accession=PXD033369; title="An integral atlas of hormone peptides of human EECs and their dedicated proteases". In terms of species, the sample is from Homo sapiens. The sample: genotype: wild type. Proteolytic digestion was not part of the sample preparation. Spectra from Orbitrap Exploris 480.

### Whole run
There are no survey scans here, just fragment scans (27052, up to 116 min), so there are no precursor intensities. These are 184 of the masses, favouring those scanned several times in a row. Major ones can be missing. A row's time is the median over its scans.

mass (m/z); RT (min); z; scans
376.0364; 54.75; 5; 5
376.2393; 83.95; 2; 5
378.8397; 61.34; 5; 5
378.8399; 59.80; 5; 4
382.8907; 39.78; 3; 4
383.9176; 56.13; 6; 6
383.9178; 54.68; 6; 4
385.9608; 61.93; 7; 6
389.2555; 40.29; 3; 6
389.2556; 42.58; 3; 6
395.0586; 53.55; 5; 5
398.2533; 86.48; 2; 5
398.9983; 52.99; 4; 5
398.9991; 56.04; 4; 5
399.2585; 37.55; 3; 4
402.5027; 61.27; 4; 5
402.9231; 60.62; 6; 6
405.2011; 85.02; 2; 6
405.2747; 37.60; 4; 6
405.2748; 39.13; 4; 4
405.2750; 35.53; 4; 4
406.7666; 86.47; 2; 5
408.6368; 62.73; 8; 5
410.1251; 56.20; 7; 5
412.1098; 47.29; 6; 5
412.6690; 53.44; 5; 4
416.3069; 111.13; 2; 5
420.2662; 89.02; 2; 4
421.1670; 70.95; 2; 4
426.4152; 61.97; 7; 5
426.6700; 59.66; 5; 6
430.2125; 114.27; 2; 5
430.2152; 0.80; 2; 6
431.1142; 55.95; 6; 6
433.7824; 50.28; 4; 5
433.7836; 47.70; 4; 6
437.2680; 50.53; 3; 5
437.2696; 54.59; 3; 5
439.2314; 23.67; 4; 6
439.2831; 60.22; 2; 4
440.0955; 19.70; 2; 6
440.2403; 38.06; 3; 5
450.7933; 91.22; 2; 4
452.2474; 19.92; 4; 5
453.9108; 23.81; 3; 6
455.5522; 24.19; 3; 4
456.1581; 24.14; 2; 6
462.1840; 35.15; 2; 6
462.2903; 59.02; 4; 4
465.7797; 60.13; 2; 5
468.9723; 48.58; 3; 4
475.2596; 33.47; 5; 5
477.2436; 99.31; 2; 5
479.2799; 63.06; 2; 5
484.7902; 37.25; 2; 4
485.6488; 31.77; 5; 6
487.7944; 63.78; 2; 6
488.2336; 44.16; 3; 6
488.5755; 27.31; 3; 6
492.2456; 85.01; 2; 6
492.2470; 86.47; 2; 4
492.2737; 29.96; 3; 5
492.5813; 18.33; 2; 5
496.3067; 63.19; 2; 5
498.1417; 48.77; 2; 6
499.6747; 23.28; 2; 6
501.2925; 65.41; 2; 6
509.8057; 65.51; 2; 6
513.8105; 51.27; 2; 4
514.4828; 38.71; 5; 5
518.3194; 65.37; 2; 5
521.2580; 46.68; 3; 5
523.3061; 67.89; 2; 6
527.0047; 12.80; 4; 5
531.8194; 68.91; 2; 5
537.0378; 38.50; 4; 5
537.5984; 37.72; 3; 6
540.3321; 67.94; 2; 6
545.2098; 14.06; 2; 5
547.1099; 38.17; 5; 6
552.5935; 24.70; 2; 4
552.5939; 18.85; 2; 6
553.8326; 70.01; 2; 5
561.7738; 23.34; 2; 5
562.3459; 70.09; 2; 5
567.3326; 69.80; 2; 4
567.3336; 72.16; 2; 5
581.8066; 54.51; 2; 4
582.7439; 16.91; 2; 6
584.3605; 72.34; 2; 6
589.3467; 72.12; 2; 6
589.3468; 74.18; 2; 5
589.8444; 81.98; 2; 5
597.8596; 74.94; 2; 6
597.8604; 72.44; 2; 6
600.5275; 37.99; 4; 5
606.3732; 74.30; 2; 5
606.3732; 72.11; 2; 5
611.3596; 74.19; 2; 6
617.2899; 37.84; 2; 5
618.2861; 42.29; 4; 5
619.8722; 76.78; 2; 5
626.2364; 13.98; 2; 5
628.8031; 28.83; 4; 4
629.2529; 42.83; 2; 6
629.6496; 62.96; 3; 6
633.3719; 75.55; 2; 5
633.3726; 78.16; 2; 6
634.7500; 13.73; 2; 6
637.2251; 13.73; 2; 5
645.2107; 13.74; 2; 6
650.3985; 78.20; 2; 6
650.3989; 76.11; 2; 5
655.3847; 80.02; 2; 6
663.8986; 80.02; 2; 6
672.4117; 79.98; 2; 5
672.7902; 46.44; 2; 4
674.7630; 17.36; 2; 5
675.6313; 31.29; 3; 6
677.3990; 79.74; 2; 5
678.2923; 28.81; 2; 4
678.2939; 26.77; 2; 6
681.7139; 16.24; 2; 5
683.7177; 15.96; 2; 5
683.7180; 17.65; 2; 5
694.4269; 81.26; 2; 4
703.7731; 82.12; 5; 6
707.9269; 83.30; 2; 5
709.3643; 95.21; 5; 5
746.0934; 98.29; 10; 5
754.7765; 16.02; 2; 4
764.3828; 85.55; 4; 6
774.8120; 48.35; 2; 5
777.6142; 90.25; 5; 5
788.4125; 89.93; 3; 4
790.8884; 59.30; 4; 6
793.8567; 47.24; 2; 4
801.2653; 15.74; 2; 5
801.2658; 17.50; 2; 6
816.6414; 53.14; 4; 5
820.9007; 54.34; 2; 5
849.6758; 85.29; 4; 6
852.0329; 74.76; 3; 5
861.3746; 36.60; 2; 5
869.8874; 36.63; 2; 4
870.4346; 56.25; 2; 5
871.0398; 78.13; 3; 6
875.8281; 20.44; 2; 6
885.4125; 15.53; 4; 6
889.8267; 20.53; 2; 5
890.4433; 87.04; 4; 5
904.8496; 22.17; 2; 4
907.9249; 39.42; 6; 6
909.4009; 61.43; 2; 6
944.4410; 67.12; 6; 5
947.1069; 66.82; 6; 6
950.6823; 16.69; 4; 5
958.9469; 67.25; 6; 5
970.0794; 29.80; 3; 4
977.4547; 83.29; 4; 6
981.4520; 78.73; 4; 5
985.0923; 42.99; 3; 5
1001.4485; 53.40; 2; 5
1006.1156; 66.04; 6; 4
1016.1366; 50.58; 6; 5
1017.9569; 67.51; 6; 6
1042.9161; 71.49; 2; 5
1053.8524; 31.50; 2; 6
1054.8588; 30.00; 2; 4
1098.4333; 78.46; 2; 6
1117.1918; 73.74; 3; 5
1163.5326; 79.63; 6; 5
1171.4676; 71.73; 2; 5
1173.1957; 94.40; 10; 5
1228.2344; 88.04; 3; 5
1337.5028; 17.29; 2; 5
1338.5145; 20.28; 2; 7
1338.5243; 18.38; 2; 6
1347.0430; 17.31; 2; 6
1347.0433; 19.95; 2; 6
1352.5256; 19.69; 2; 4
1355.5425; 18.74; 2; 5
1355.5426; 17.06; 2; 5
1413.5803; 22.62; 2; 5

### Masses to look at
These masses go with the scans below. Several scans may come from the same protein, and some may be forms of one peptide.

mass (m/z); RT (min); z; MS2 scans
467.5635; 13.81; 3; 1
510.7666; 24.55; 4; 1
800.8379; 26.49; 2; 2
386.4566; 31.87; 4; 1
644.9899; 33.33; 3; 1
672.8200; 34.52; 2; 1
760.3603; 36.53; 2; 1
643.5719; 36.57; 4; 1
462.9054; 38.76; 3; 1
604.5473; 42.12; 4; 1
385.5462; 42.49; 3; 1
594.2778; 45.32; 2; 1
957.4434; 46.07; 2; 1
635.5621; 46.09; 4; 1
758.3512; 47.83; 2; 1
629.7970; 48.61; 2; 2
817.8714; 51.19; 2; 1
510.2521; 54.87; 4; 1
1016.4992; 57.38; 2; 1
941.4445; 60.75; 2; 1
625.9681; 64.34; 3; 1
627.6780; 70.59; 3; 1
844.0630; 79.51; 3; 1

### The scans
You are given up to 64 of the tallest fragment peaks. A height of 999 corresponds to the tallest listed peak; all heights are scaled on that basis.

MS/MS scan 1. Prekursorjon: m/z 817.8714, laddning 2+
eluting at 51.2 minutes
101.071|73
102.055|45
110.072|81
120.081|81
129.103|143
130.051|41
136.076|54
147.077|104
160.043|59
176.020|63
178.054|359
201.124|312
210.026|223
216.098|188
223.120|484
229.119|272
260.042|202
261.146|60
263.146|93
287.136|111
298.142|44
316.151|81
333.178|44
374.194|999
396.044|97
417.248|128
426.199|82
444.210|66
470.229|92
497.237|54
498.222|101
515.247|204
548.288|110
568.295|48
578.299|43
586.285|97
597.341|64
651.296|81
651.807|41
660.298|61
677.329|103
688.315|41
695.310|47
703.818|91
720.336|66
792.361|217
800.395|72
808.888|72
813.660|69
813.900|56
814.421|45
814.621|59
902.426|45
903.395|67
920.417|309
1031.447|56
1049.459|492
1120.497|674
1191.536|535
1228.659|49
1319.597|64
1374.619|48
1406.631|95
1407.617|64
Identified fragments: y2 261.146, y3 417.248, y4 548.288, y5 677.329, y6 792.361, y7 920.417, y8 1049.459, y9 1120.497, y10 1191.536, y11 1319.597, y11++ 660.298, y12 1406.631, y12++ 703.818, b2 229.119, b3 316.151, b4 444.210, b5 515.247, b6 586.285, y1-H2O 130.051, y7-NH3 903.395, y8-H2O 1031.447, y11-H2O++ 651.296, y12-NH3++ 695.310, b3-H2O 298.142, b4-H2O 426.199, b5-H2O 497.237, b5-NH3 498.222, a2 201.124, int. SQ 216.098, int. SQA 287.136, Q immonium 101.071, E immonium 102.055
Leading candidate: DLSQAAEQDEMRLE, probability 99%

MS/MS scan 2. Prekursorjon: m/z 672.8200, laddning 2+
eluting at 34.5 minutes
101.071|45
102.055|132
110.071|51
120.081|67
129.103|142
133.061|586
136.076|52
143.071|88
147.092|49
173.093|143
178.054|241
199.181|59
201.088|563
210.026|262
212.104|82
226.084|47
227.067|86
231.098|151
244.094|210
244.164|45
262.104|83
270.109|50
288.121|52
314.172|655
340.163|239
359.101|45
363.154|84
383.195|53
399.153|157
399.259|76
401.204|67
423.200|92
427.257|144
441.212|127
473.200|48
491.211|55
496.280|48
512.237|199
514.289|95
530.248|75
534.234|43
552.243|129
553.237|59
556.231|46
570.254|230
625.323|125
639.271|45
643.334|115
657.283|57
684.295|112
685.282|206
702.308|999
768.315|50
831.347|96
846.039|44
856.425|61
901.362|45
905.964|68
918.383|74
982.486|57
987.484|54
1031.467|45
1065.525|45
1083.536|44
Identified fragments: y1 133.061, y2 262.104, y3 363.154, y4 491.211, y6 702.308, y7 831.347, y8 918.383, y9 1031.467, b2 201.088, b3 314.172, b4 427.257, b5 514.289, b6 643.334, b9 982.486, b10 1083.536, y2-H2O 244.094, y4-H2O 473.200, y6-H2O 684.295, y6-NH3 685.282, y8-NH3 901.362, b5-H2O 496.280, b6-H2O 625.323, b10-H2O 1065.525, a2 173.093, a4 399.259, int. PN 212.104, int. TE 231.098, int. PNQ 340.163, int. PNQT 441.212, int. PNQTE 570.254, Q immonium 101.071, E immonium 102.055
Leading candidate: AELLSEPNQTEN, probability 99%

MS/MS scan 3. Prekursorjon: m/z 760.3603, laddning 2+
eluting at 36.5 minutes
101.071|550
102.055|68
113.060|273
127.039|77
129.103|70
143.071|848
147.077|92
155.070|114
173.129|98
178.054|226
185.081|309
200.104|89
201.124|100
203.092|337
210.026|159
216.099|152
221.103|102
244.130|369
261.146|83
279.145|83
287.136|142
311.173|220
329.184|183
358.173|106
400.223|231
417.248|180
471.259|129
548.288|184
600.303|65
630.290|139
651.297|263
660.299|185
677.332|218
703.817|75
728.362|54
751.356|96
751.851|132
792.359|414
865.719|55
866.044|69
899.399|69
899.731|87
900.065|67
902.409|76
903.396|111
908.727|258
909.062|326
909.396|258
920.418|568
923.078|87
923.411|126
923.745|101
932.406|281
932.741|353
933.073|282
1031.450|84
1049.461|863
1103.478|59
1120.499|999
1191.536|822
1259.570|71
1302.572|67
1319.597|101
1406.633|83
Compared with scan 1, the neutral mass is about 115.02 Da lighter. The peaks in common include that scan's y7, y8, y9, y10, y11, y11++, y12 and y12++. Shifted by that mass: scan 1's b3 to 201.124 (b2 here), b4 to 329.184 (b3 here), b5 to 400.223 (b4 here), b6 to 471.259 (b5 here).
Identified fragments: y2 261.146, y3 417.248, y4 548.288, y5 677.332, y6 792.359, y7 920.418, y8 1049.461, y9 1120.499, y10 1191.536, y11 1319.597, y11++ 660.299, y12 1406.633, y12++ 703.817, b2 201.124, b3 329.184, b4 400.223, b5 471.259, b6 600.303, b7 728.362, b10 1103.478, b11 1259.570, b11++ 630.290, y7-H2O 902.409, y7-NH3 903.396, y8-H2O 1031.450, y11-NH3 1302.572, y11-H2O++ 651.297, b3-H2O 311.173, a2 173.129, precursor-H2O++ 751.356, precursor-NH3++ 751.851, int. QA 200.104, int. SQ 216.099, int. SQA 287.136, int. SQAA 358.173, Q immonium 101.071, E immonium 102.055
Leading candidate: LSQAAEQDEMRLE, probability 99%

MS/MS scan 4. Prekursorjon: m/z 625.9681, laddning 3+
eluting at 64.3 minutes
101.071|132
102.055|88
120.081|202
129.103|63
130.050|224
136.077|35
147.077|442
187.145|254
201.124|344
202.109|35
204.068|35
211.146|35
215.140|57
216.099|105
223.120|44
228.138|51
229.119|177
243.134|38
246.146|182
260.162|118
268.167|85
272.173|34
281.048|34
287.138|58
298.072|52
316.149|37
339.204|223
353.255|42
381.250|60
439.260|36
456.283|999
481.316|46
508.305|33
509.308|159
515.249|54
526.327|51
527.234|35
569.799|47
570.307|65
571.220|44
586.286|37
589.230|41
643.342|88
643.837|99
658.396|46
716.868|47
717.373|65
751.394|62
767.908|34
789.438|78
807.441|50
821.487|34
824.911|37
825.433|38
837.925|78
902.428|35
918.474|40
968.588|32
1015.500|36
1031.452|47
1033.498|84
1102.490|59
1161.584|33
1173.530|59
Against scan 1, the neutral mass is about 241.15 Da heavier. Recurring here: scan 1's b2, b3, b5 and b6. Moved by the same mass: that scan's y3 to 658.396 (y5 here), y4 to 789.438 (y6 here), y5 to 918.474 (y7 here), y6 to 1033.498 (y8 here).
Identified fragments: y1 147.077, y2 260.162, y5 658.396, y6 789.438, y7 918.474, y8 1033.498, b2 229.119, b3 316.149, b5 515.249, b6 586.286, y1-NH3 130.050, y2-NH3 243.134, y8-H2O 1015.500, a2 201.124, int. SQA 287.138, Q immonium 101.071, E immonium 102.055
Leading candidate: DLSQAAEQDEMRLELQ, probability 99%

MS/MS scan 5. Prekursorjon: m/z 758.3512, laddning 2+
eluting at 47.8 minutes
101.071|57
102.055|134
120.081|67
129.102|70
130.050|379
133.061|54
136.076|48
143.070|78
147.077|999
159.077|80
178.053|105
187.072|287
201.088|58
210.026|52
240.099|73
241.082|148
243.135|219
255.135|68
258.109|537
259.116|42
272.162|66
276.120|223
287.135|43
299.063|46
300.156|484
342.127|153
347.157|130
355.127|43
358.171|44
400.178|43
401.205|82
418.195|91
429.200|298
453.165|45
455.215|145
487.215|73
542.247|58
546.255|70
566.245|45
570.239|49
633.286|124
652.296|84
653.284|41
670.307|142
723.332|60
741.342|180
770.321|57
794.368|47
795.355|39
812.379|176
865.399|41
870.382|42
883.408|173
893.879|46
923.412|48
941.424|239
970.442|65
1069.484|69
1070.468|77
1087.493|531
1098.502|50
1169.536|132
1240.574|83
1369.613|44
Identified fragments: y1 147.077, y2 276.120, y3 347.157, y4 418.195, y5 546.255, y6 633.286, y10 1087.493, b2 187.072, b3 300.156, b4 429.200, b7 770.321, b8 883.408, b9 970.442, b10 1098.502, b11 1169.536, b12 1240.574, b13 1369.613, y1-NH3 130.050, y2-H2O 258.109, y10-H2O 1069.484, y10-NH3 1070.468, b8-H2O 865.399, a2 159.077, a3 272.162, a4 401.205, int. AE 201.088, int. LE 243.135, int. SQA 287.135, int. SQAA 358.171, int. PEDL 455.215, int. PEDLS 542.247, int. PEDLSQ 670.307, Q immonium 101.071, E immonium 102.055
Leading candidate: DALEPEDLSQAAEQ, probability 90%

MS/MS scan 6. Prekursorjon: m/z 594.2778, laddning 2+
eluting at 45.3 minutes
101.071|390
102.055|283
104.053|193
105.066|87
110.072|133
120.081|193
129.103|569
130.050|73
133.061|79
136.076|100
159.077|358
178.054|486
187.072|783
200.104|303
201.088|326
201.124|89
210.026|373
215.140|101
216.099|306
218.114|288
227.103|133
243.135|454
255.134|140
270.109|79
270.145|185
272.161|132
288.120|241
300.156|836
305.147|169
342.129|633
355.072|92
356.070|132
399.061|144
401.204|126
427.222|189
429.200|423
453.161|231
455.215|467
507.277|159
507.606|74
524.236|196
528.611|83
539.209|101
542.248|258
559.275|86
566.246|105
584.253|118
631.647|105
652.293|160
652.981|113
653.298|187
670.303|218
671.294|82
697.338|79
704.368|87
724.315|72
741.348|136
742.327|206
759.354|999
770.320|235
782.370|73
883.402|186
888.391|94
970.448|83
Compared with scan 5, this peptide measures about 328.15 Da lighter. The peaks in common include scan 5's b2, b3, b4, b7, b8 and b9. Shifted by that mass: scan 5's y5 to 218.114 (y2 here), y6 to 305.147 (y3 here), y10 to 759.354 (y7 here).
Identified fragments: y2 218.114, y3 305.147, y7 759.354, y8 888.391, b2 187.072, b3 300.156, b4 429.200, b7 770.320, b8 883.402, b9 970.448, y2-H2O 200.104, y2-NH3 201.088, y3-NH3 288.120, y4-NH3 401.204, y7-H2O 741.348, y7-NH3 742.327, a2 159.077, a3 272.161, int. PED 342.129, int. PEDL 455.215, int. PEDLS 542.248, int. PEDLSQ 670.303, Q immonium 101.071, E immonium 102.055
Leading candidate: DALEPEDLSQA, probability 99%

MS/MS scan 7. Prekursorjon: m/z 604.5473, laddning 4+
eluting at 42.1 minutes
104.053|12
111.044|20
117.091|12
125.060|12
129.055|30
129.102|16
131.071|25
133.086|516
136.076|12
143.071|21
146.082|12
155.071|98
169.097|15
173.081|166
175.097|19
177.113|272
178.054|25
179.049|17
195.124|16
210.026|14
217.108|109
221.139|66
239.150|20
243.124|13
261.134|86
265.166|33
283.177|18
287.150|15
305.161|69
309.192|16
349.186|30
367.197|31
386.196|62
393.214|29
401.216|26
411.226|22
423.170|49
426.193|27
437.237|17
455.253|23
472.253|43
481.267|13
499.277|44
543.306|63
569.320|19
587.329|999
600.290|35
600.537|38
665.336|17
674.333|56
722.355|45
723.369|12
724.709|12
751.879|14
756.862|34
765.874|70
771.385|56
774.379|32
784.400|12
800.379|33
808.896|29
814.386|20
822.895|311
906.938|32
Identified fragments: y3 401.216, y4 472.253, y6 674.333, y7 771.385, y7++ 386.196, b11++ 665.336, b12++ 722.355, b13++ 765.874, b14++ 822.895, b16++ 906.938, b13-H2O++ 756.862, b14-NH3++ 814.386, precursor-NH3++++ 600.290, M immonium 104.053, precursor-NH3++++ isotope 600.537
Leading candidate: DEMRLELQRSANSNPAMAPRE, probability 90%

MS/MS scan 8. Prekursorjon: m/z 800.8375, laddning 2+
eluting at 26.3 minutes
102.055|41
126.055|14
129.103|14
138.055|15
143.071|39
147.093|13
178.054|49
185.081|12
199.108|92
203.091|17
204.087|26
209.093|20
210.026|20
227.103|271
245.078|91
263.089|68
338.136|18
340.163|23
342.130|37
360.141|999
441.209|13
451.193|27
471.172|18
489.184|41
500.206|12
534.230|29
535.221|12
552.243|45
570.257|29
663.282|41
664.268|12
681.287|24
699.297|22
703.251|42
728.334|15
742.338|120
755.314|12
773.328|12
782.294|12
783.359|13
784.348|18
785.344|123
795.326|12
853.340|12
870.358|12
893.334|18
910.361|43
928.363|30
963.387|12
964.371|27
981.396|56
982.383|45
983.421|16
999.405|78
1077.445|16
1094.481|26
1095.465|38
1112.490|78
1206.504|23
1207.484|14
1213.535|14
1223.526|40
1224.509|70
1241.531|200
Identified fragments: y2 263.089, y3 360.141, y4 489.184, b2 227.103, b5 570.257, b6 699.297, b8 928.363, b9 999.405, b10 1112.490, b11 1241.531, y2-H2O 245.078, y3-H2O 342.130, y4-H2O 471.172, b2-H2O 209.093, b4-H2O 451.193, b5-H2O 552.243, b6-H2O 681.287, b7-H2O 795.326, b8-H2O 910.361, b9-H2O 981.396, b9-NH3 982.383, b10-H2O 1094.481, b10-NH3 1095.465, b11-H2O 1223.526, b11-NH3 1224.509, a1 102.055, a2 199.108, a11 1213.535, int. PNQ 340.163, int. PNQT 441.209
Leading candidate: EPNQTENDALEPED, probability 99%

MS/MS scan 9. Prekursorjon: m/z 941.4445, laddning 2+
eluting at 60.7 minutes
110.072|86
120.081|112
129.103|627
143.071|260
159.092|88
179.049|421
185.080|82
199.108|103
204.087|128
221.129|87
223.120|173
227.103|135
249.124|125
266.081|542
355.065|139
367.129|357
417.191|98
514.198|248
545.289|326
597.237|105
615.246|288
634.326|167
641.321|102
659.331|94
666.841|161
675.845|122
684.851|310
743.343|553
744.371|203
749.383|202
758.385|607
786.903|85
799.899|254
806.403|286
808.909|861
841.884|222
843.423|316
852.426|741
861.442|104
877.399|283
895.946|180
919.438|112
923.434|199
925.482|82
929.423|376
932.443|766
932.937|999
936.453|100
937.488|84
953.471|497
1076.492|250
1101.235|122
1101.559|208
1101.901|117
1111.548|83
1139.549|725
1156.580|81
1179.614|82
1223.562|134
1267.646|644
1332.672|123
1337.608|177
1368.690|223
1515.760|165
Identified fragments: y1 179.049, y2 266.081, y3 367.129, y4 514.198, y5 615.246, y6 743.343, y7 929.423, y8 1076.492, y9 1223.562, y10 1337.608, y13++ 841.884, y14++ 877.399, b4 417.191, b5 545.289, b6 659.331, b7 806.403, b8 953.471, b9 1139.549, b10 1267.646, b10++ 634.326, b11 1368.690, b11++ 684.851, b12 1515.760, b12++ 758.385, b13++ 808.909, b14++ 852.426, y5-H2O 597.237, b6-H2O 641.321, b11-H2O++ 675.845, b12-H2O++ 749.383, b13-H2O++ 799.899, b14-H2O++ 843.423, a8 925.482, a9 1111.548, precursor-H2O++ 932.443, precursor-NH3++ 932.937, int. TF-CO 221.129, int. TF 249.124, F immonium 120.081, W immonium 159.092
Leading candidate: KAGC[Carbamidomethyl]KNFFWKTFTSC[Carbamidomethyl], probability 99%

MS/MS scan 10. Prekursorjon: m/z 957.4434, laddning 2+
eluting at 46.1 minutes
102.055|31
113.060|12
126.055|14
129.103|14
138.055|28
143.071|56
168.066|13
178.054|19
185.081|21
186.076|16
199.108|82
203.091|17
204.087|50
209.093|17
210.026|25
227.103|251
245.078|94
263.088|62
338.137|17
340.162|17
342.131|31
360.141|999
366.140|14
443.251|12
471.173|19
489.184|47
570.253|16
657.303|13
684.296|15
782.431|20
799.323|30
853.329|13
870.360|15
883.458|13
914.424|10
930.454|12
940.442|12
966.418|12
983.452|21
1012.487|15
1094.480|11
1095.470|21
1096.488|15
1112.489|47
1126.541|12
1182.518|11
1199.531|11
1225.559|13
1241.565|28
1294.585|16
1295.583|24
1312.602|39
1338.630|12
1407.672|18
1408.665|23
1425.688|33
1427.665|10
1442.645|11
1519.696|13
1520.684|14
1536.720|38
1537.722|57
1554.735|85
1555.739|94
Against scan 8, this peptide measures about 313.21 Da heavier. Recurring here: scan 8's y2, y3 and y4. Shifted by that mass: scan 8's b5 to 883.458 (b8 here), b8 to 1241.565 (b11 here), b9 to 1312.602 (b12 here), b10 to 1425.688 (b13 here), b11 to 1554.735 (b14 here).
Identified fragments: y2 263.088, y3 360.141, y4 489.184, b4 443.251, b8 883.458, b10 1126.541, b11 1241.565, b12 1312.602, b13 1425.688, b14 1554.735, y2-H2O 245.078, y3-H2O 342.131, y4-H2O 471.173, b12-H2O 1294.585, b12-NH3 1295.583, b13-H2O 1407.672, b13-NH3 1408.665, b14-H2O 1536.720, int. EP-CO 199.108, int. EP-H2O 209.093, int. EP 227.103, int. PNQ 340.162, int. PNQTE 570.253, int. PNQTEN 684.296, E immonium 102.055, b14-H2O isotope 1537.722, b14 isotope 1555.739
Leading candidate: LLSEPNQTENDALEPED, probability 90%

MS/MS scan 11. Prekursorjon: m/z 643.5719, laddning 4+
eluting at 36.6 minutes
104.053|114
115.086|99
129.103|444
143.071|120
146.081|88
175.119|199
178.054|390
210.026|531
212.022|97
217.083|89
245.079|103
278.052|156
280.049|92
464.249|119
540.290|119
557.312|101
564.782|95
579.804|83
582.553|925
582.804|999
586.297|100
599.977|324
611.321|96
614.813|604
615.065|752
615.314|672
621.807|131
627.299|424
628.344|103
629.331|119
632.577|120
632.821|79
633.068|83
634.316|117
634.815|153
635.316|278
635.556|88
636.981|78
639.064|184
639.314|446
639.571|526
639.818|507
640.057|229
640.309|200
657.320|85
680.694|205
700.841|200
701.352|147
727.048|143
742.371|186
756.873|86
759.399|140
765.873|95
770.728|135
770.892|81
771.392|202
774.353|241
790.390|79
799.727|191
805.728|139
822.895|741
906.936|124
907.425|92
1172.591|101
Compared with scan 7, the neutral mass is about 156.10 Da heavier. The peaks in common include scan 7's b13++, b14++ and b16++. Shifted by that mass, divided by the ion's charge: that scan's y3 to 557.312 (y4 here), y4 to 628.344 (y5 here), y7++ to 464.249 (y8++ here).
Identified fragments: y1 175.119, y4 557.312, y5 628.344, y6 759.399, y8++ 464.249, y10++ 564.782, y11++ 621.807, y12++ 657.320, y13++ 700.841, y16+++ 599.977, y18+++ 680.694, y20++++ 582.553, y21++++ 614.813, b2 245.079, b6 774.353, b9++ 586.297, b13++ 765.873, b14++ 822.895, b16++ 906.936, b21+++ 799.727, y4-NH3 540.290, y5-NH3 611.321, y6-NH3 742.371, b5-H2O 627.299, b13-H2O++ 756.873, a2 217.083, precursor-H2O++++ 639.064, precursor-NH3++++ 639.314, M immonium 104.053, y20++++ isotope 582.804, y21++++ isotope 615.065, y21++++ 2nd isotope 615.314, precursor-NH3++++ isotope 639.571, precursor-NH3++++ 2nd isotope 639.818
Leading candidate: DEMRLELQRSANSNPAMAPRER, probability 99%

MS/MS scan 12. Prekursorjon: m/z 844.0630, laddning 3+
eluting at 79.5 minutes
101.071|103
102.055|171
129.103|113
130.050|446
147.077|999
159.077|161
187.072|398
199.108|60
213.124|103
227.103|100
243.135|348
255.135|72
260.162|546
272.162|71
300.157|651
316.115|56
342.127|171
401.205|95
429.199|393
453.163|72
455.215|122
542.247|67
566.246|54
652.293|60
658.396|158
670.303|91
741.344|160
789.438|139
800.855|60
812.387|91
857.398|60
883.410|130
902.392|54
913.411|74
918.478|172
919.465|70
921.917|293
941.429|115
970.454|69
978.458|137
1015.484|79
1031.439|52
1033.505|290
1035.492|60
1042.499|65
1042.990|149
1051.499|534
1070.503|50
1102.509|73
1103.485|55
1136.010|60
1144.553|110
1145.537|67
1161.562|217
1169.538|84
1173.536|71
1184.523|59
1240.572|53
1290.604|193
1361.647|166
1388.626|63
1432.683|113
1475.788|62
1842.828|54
Against scan 4, the neutral mass is about 654.28 Da heavier. The peaks in common include that scan's y1, y2, y5, y6, y7 and y8. Moved by the same mass: scan 4's b2 to 883.410 (b8 here), b5 to 1169.538 (b11 here), b6 to 1240.572 (b12 here).
Identified fragments: y1 147.077, y2 260.162, y5 658.396, y6 789.438, y7 918.478, y8 1033.505, y9 1161.562, y10 1290.604, y11 1361.647, y12 1432.683, y18++ 1051.499, b2 187.072, b3 300.157, b4 429.199, b8 883.410, b11 1169.538, b12 1240.572, b20++ 1136.010, y1-NH3 130.050, y2-NH3 243.135, y8-H2O 1015.484, y18-H2O++ 1042.499, y18-NH3++ 1042.990, a2 159.077, a3 272.162, a4 401.205, int. EP-CO 199.108, int. EP 227.103, int. PEDL 455.215, int. PEDLS 542.247, int. PEDLSQ 670.303, Q immonium 101.071, E immonium 102.055
Leading candidate: DALEPEDLSQAAEQDEMRLELQ, probability 99%

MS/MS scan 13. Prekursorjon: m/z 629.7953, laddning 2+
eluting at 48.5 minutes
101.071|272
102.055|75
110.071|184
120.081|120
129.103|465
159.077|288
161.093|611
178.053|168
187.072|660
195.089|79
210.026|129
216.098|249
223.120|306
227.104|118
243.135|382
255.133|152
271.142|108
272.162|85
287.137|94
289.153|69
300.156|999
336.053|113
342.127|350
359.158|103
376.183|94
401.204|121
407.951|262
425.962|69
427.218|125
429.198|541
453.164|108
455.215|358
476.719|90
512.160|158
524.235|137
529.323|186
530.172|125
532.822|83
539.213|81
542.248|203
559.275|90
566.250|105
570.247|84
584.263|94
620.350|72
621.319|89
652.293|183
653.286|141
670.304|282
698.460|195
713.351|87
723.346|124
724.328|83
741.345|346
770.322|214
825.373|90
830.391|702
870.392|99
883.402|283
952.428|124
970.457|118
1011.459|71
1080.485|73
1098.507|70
Compared with scan 6, this peptide measures about 71.04 Da heavier. The peaks in common include that scan's b2, b3, b4, b7 and b8. Shifted by that mass: that scan's y2 to 289.153 (y3 here), y3 to 376.183 (y4 here), y7 to 830.391 (y8 here).
Identified fragments: y2 161.093, y3 289.153, y4 376.183, y8 830.391, b2 187.072, b3 300.156, b4 429.198, b7 770.322, b8 883.402, b10 1098.507, y3-H2O 271.142, y4-NH3 359.158, b9-H2O 952.428, b10-H2O 1080.485, a2 159.077, a3 272.162, a4 401.204, int. SQA 287.137, int. PEDL 455.215, int. PEDLS 542.248, int. PEDLSQ 670.304, Q immonium 101.071, E immonium 102.055
Leading candidate: DALEPEDLSQAA, probability 99%

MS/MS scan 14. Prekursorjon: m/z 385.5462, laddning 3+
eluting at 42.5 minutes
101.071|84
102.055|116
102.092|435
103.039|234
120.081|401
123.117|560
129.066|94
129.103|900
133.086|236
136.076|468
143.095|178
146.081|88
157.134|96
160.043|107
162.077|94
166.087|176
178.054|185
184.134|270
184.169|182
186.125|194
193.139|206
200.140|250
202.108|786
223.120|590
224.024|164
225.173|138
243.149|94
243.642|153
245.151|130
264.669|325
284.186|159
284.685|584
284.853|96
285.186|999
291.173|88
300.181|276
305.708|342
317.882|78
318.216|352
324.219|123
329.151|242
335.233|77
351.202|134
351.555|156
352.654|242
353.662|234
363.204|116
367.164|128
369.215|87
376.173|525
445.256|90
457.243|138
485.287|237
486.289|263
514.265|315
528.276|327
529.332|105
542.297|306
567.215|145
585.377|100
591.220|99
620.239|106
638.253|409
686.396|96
Identified fragments: y1 166.087, y2 329.151, y3 457.243, y9++ 542.297, b2 129.066, b5 514.265, a2 101.071, E immonium 102.055, F immonium 120.081, Y immonium 136.076
Leading candidate: AGKQELAKYF, probability 99%

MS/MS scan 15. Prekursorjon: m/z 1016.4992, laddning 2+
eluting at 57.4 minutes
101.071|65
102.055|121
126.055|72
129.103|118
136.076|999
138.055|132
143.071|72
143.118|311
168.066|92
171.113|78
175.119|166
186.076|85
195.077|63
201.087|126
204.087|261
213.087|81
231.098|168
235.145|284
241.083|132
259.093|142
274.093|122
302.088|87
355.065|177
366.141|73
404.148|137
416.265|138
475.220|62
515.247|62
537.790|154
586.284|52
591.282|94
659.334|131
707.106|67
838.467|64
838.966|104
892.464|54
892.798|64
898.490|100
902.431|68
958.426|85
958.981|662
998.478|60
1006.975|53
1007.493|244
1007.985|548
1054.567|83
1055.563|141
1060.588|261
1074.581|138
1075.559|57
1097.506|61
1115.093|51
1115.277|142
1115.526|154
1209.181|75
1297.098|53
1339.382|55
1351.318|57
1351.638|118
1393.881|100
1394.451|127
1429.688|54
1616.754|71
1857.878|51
Relative to scan 4, the neutral mass is about 156.10 Da heavier. Recurring here: scan 4's b5 and b6. Moved by the same mass: that scan's y2 to 416.265 (y3 here), y7 to 1074.581 (y8 here).
Identified fragments: y1 175.119, y3 416.265, y8 1074.581, y8++ 537.790, y10++ 659.334, y15++ 902.431, y16++ 958.981, b5 515.247, b6 586.284, b9 958.426, b14 1616.754, b16 1857.878, y11-NH3 1429.688, precursor-H2O++ 1007.493, precursor-NH3++ 1007.985, Q immonium 101.071, E immonium 102.055
Leading candidate: DLSQAAEQDEMRLELQR, probability 98%

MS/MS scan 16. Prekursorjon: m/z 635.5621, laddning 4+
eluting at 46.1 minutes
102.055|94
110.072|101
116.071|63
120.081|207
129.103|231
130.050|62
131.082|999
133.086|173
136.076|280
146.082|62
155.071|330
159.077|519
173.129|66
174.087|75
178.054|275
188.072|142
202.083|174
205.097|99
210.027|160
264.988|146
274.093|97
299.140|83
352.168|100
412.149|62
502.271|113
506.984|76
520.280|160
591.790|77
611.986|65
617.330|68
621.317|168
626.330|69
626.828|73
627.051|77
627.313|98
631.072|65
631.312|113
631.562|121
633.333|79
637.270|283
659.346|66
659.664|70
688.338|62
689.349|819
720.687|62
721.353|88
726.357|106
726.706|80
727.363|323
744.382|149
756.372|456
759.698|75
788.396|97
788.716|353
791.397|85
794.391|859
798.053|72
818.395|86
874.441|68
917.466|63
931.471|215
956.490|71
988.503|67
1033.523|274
Identified fragments: y1 205.097, y2 352.168, y17++ 1033.523, y17+++ 689.349, y18+++ 727.363, y19+++ 756.372, y20+++ 794.391, b2 159.077, b15++ 791.397, a2 131.082, precursor-NH3++++ 631.312, int. NS-CO 174.087, int. NS 202.083, E immonium 102.055, F immonium 120.081, precursor-NH3++++ isotope 631.562
Leading candidate: SANSNPAMAPRERKAGC[Carbamidomethyl]KNFFW, probability 90%

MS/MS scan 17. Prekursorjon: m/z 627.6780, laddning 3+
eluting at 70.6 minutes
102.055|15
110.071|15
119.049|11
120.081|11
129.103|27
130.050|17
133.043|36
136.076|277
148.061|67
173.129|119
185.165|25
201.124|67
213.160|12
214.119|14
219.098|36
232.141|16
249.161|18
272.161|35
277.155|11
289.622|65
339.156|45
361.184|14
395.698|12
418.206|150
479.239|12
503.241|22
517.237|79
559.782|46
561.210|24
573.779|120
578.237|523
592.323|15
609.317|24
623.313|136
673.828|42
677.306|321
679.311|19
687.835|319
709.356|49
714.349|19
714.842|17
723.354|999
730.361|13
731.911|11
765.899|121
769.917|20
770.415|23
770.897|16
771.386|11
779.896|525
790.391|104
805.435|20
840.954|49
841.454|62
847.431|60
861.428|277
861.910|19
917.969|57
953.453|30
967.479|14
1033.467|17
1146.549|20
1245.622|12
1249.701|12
Identified fragments: y1 148.061, y2 219.098, y6 770.415, y7 841.454, y14++ 769.917, y15++ 805.435, y16++ 840.954, b2 201.124, b3 272.161, y1-H2O 130.050, a2 173.129, E immonium 102.055, F immonium 120.081, Y immonium 136.076
Leading candidate: SLAAAAGKQELAKYFLAE, probability 90%
Looks chimeric with: VNQHLC[Carbamidomethyl]GSHLVEALYLVC[Carbamidomethyl]GERG (4+), giving b2 214.119, y2 232.141, y3 361.184, y4 418.206, b4 479.239, y5 578.237, b5 592.323, y6 677.306, y7 790.391, y8 953.453, b9 1033.467, b10 1146.549, b11 1245.622

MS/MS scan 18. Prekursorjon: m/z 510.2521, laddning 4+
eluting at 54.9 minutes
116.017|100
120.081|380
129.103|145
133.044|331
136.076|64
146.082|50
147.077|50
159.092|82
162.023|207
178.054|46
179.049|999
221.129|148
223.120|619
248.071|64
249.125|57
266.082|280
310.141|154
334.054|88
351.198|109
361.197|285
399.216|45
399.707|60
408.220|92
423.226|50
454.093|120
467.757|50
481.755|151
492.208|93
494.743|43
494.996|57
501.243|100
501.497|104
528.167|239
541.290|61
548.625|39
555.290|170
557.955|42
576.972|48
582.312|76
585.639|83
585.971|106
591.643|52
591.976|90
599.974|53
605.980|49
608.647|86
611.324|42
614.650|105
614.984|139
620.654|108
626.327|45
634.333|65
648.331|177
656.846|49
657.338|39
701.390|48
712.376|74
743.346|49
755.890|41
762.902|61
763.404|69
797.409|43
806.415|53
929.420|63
Against scan 9, the neutral mass is about 156.10 Da heavier. The peaks in common include scan 9's y1, y2, y6 and y7. Shifted by that mass, divided by the ion's charge: that scan's b5 to 701.390 (b6 here), b10++ to 712.376 (b11++ here), b11++ to 762.902 (b12++ here).
Identified fragments: y1 179.049, y2 266.082, y6 743.346, y7 929.420, b6 701.390, b6++ 351.198, b7++ 408.220, b8++ 481.755, b9++ 555.290, b10++ 648.331, b11++ 712.376, b12++ 762.902, b13+++ 557.955, b14+++ 591.643, b15+++ 620.654, y2-H2O 248.071, b7-H2O++ 399.216, b7-NH3++ 399.707, int. TF-CO 221.129, int. TF 249.125, F immonium 120.081, C(cam) immonium 133.044, W immonium 159.092, b14+++ isotope 591.976, b12++ isotope 763.404
Leading candidate: RKAGC[Carbamidomethyl]KNFFWKTFTSC[Carbamidomethyl], probability 99%

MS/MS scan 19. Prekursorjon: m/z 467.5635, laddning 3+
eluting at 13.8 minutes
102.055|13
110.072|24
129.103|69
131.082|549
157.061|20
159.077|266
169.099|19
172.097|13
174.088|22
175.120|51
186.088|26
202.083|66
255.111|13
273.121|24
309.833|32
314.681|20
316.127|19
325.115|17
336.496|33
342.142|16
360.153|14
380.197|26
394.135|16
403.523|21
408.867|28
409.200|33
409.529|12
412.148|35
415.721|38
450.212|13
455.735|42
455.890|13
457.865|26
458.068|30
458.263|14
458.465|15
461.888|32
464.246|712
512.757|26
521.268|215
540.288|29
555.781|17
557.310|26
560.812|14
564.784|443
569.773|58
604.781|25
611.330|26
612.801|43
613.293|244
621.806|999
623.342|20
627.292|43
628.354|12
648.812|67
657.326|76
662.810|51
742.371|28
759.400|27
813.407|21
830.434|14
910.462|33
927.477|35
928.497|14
Compared with scan 11, this peptide measures about 1170.59 Da lighter. Shared peaks include scan 11's y1, y5, y6, y8++, y10++, y11++ and y12++.
Identified fragments: y1 175.120, y5 628.354, y5++ 314.681, y6 759.400, y6++ 380.197, y7 830.434, y7++ 415.721, y8++ 464.246, y9++ 521.268, y10++ 564.784, y11++ 621.806, y12++ 657.326, b2 159.077, b3 273.121, b4 360.153, y4-NH3 540.288, y5-NH3 611.330, y6-NH3 742.371, y7-NH3 813.407, y8-NH3 910.462, y8-NH3++ 455.735, y9-NH3++ 512.757, y10-H2O++ 555.781, y11-H2O++ 612.801, y11-NH3++ 613.293, y12-NH3++ 648.812, b3-H2O 255.111, b4-H2O 342.142, b12-H2O++ 604.781, a2 131.082, precursor-NH3+++ 461.888, int. PA 169.099, int. NS-CO 174.088, int. AN 186.088, int. NS 202.083, int. NSN 316.127, E immonium 102.055
Leading candidate: SANSNPAMAPRER, probability 99%

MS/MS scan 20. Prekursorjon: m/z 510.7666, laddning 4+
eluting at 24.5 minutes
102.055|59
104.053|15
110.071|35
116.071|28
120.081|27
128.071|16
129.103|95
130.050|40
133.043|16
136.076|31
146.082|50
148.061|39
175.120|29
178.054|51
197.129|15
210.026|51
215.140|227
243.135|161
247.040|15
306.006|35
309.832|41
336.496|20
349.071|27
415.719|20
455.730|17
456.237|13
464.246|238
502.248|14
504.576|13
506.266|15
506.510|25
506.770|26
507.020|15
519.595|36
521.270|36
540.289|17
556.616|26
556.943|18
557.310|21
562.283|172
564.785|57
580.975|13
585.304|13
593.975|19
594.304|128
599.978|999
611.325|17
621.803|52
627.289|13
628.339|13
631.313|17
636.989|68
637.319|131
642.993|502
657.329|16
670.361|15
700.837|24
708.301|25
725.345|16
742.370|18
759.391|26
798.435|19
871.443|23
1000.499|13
Relative to scan 11, this peptide measures about 531.22 Da lighter. Shared peaks include that scan's y4, y6, y8++, y10++, y11++, y12++, y13++ and y16+++. Shifted by that mass: that scan's b6 to 243.135 (b2 here).
Identified fragments: y1 175.120, y4 557.310, y6 759.391, y7++ 415.719, y8++ 464.246, y8+++ 309.832, y9++ 521.270, y10++ 564.785, y11++ 621.803, y12++ 657.329, y13++ 700.837, y14+++ 519.595, y15+++ 562.283, y16+++ 599.978, y17+++ 642.993, b2 243.135, b7 798.435, b14++ 742.370, y4-NH3 540.289, y5-NH3 611.325, y8-NH3++ 455.730, a2 215.140, precursor-H2O++++ 506.266, precursor-NH3++++ 506.510, int. MAPR 456.237, E immonium 102.055, M immonium 104.053
Leading candidate: LELQRSANSNPAMAPRER, probability 99%

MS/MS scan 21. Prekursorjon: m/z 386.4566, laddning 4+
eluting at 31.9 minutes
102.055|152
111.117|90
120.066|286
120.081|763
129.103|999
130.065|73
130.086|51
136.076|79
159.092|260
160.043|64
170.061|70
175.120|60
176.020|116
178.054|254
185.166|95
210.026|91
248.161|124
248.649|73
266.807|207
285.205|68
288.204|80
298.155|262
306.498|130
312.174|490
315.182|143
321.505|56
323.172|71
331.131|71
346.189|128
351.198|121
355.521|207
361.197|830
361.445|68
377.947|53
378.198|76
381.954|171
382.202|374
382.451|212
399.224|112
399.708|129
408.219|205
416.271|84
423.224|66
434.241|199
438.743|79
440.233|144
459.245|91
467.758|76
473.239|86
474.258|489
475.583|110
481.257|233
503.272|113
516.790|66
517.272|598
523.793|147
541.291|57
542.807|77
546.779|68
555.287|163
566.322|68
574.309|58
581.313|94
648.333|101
Against scan 18, this peptide measures about 495.18 Da lighter. Recurring here: that scan's b6++, b7++, b9++ and b10++. Shifted by that mass: scan 18's y6 to 248.161 (y2 here), y7 to 434.241 (y3 here).
Identified fragments: y1 120.066, y2 248.161, y3 434.241, y4 581.313, b2 285.205, b6++ 351.198, b7++ 408.219, b8+++ 321.505, b9++ 555.287, b10++ 648.333, y1-H2O 102.055, b7-NH3++ 399.708, b8-NH3++ 473.239, b9-NH3++ 546.779, precursor-H2O++++ 381.954, precursor-NH3++++ 382.202, F immonium 120.081, W immonium 159.092, precursor-NH3++++ isotope 382.451
Leading candidate: RKAGC[Carbamidomethyl]KNFFWKT, probability 95%

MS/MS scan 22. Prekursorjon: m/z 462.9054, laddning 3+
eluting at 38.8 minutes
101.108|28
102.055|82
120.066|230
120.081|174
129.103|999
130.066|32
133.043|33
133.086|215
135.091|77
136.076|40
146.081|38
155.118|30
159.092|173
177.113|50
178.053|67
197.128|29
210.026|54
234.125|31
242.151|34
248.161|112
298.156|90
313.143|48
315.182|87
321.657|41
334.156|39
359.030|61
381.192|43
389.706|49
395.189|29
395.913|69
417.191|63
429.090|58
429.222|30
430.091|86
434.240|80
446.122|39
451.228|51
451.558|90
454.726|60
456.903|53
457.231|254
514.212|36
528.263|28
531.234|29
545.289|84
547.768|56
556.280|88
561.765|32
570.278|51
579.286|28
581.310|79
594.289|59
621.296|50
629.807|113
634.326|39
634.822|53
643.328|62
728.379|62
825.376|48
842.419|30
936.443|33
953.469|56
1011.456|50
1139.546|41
Against scan 21, the neutral mass is about 156.10 Da lighter. Recurring here: scan 21's y1, y2, y3 and y4. Shifted by that mass, divided by the ion's charge: that scan's b10++ to 570.278 (b9++ here).
Identified fragments: y1 120.066, y2 248.161, y3 434.240, y4 581.310, y5 728.379, y6 842.419, y9++ 594.289, y10++ 629.807, b4 417.191, b5 545.289, b8 953.469, b9 1139.546, b9++ 570.278, b10++ 634.326, y1-H2O 102.055, y10-NH3++ 621.296, b3-H2O++ 120.081, b5-NH3 528.263, b6-NH3++ 321.657, b7-NH3++ 395.189, b8-NH3 936.443, b9-NH3++ 561.765, a1 101.108, precursor-H2O+++ 456.903, precursor-NH3+++ 457.231, int. WK 315.182, int. FW 334.156, C(cam) immonium 133.043, W immonium 159.092, b10++ isotope 634.822
Leading candidate: KAGC[Carbamidomethyl]KNFFWKT, probability 99%

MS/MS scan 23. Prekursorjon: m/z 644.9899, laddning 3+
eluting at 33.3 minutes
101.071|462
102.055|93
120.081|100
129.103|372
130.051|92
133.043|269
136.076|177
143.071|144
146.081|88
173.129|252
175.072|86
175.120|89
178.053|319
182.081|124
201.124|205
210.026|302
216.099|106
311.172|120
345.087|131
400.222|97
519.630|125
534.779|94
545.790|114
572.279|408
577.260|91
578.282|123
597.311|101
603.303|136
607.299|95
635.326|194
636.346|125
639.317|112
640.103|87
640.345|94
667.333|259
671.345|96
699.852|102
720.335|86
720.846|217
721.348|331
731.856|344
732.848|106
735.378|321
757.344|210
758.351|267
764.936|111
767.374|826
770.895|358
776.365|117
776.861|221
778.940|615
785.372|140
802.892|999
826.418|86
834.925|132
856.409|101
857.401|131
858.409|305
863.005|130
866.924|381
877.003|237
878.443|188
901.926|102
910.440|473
Against scan 3, this peptide measures about 413.24 Da heavier. Recurring here: that scan's b2 and b4. Moved by the same mass, divided by the ion's charge: scan 3's y11++ to 866.924 (y14++ here), y12++ to 910.440 (y15++ here).
Identified fragments: y1 175.120, y8++ 545.790, y9++ 603.303, y10++ 667.333, y11++ 731.856, y12++ 767.374, y13++ 802.892, y14++ 866.924, y14+++ 578.282, y15++ 910.440, y15+++ 607.299, b2 201.124, b4 400.222, y11-CH4SO++ 699.852, y12-CH4SO++ 735.378, y13-CH4SO++ 770.895, y14-CH4SO++ 834.925, y14-NH3++ 858.409, y15-CH4SO++ 878.443, y15-NH3++ 901.926, b3-H2O 311.172, a2 173.129, precursor-NH3+++ 639.317, Q immonium 101.071, E immonium 102.055
Leading candidate: LSQAAEQDEM[Oxidation]RLELQR, probability 99%

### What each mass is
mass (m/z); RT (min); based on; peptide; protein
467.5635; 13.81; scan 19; SANSNPAMAPRER; SST
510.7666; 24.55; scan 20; LELQRSANSNPAMAPRER; SST
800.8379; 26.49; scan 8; EPNQTENDALEPED; SST
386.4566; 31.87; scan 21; RKAGC[Carbamidomethyl]KNFFWKT; SST
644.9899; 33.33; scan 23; LSQAAEQDEM[Oxidation]RLELQR; SST
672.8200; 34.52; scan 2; AELLSEPNQTEN; SST
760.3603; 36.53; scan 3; LSQAAEQDEMRLE; SST
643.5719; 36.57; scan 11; DEMRLELQRSANSNPAMAPRER; SST
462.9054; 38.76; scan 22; KAGC[Carbamidomethyl]KNFFWKT; SST
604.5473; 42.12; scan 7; DEMRLELQRSANSNPAMAPRE; SST
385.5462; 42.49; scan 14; AGKQELAKYF; SST
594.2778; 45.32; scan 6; DALEPEDLSQA; SST
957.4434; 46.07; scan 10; LLSEPNQTENDALEPED; SST
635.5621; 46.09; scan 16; SANSNPAMAPRERKAGC[Carbamidomethyl]KNFFW; SST
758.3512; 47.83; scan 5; DALEPEDLSQAAEQ; SST
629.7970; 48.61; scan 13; DALEPEDLSQAA; SST
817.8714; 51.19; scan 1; DLSQAAEQDEMRLE; SST
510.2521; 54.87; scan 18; RKAGC[Carbamidomethyl]KNFFWKTFTSC[Carbamidomethyl]; SST
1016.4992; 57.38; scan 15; DLSQAAEQDEMRLELQR; SST
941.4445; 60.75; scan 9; KAGC[Carbamidomethyl]KNFFWKTFTSC[Carbamidomethyl]; SST
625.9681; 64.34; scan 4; DLSQAAEQDEMRLELQ; SST
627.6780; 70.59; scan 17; SLAAAAGKQELAKYFLAE; SST
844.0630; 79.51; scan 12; DALEPEDLSQAAEQDEMRLELQ; SST

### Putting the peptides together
- Scans 1, 2, 3, 4, 5, 6, 7, 8, 9, 10, 11, 12, 13, 14, 15, 16, 17, 18, 19, 20, 21, 22 and 23: 23 peptides of Somatostatin (SST, P61278). These scans cover residues 38-116 of its 116 residues.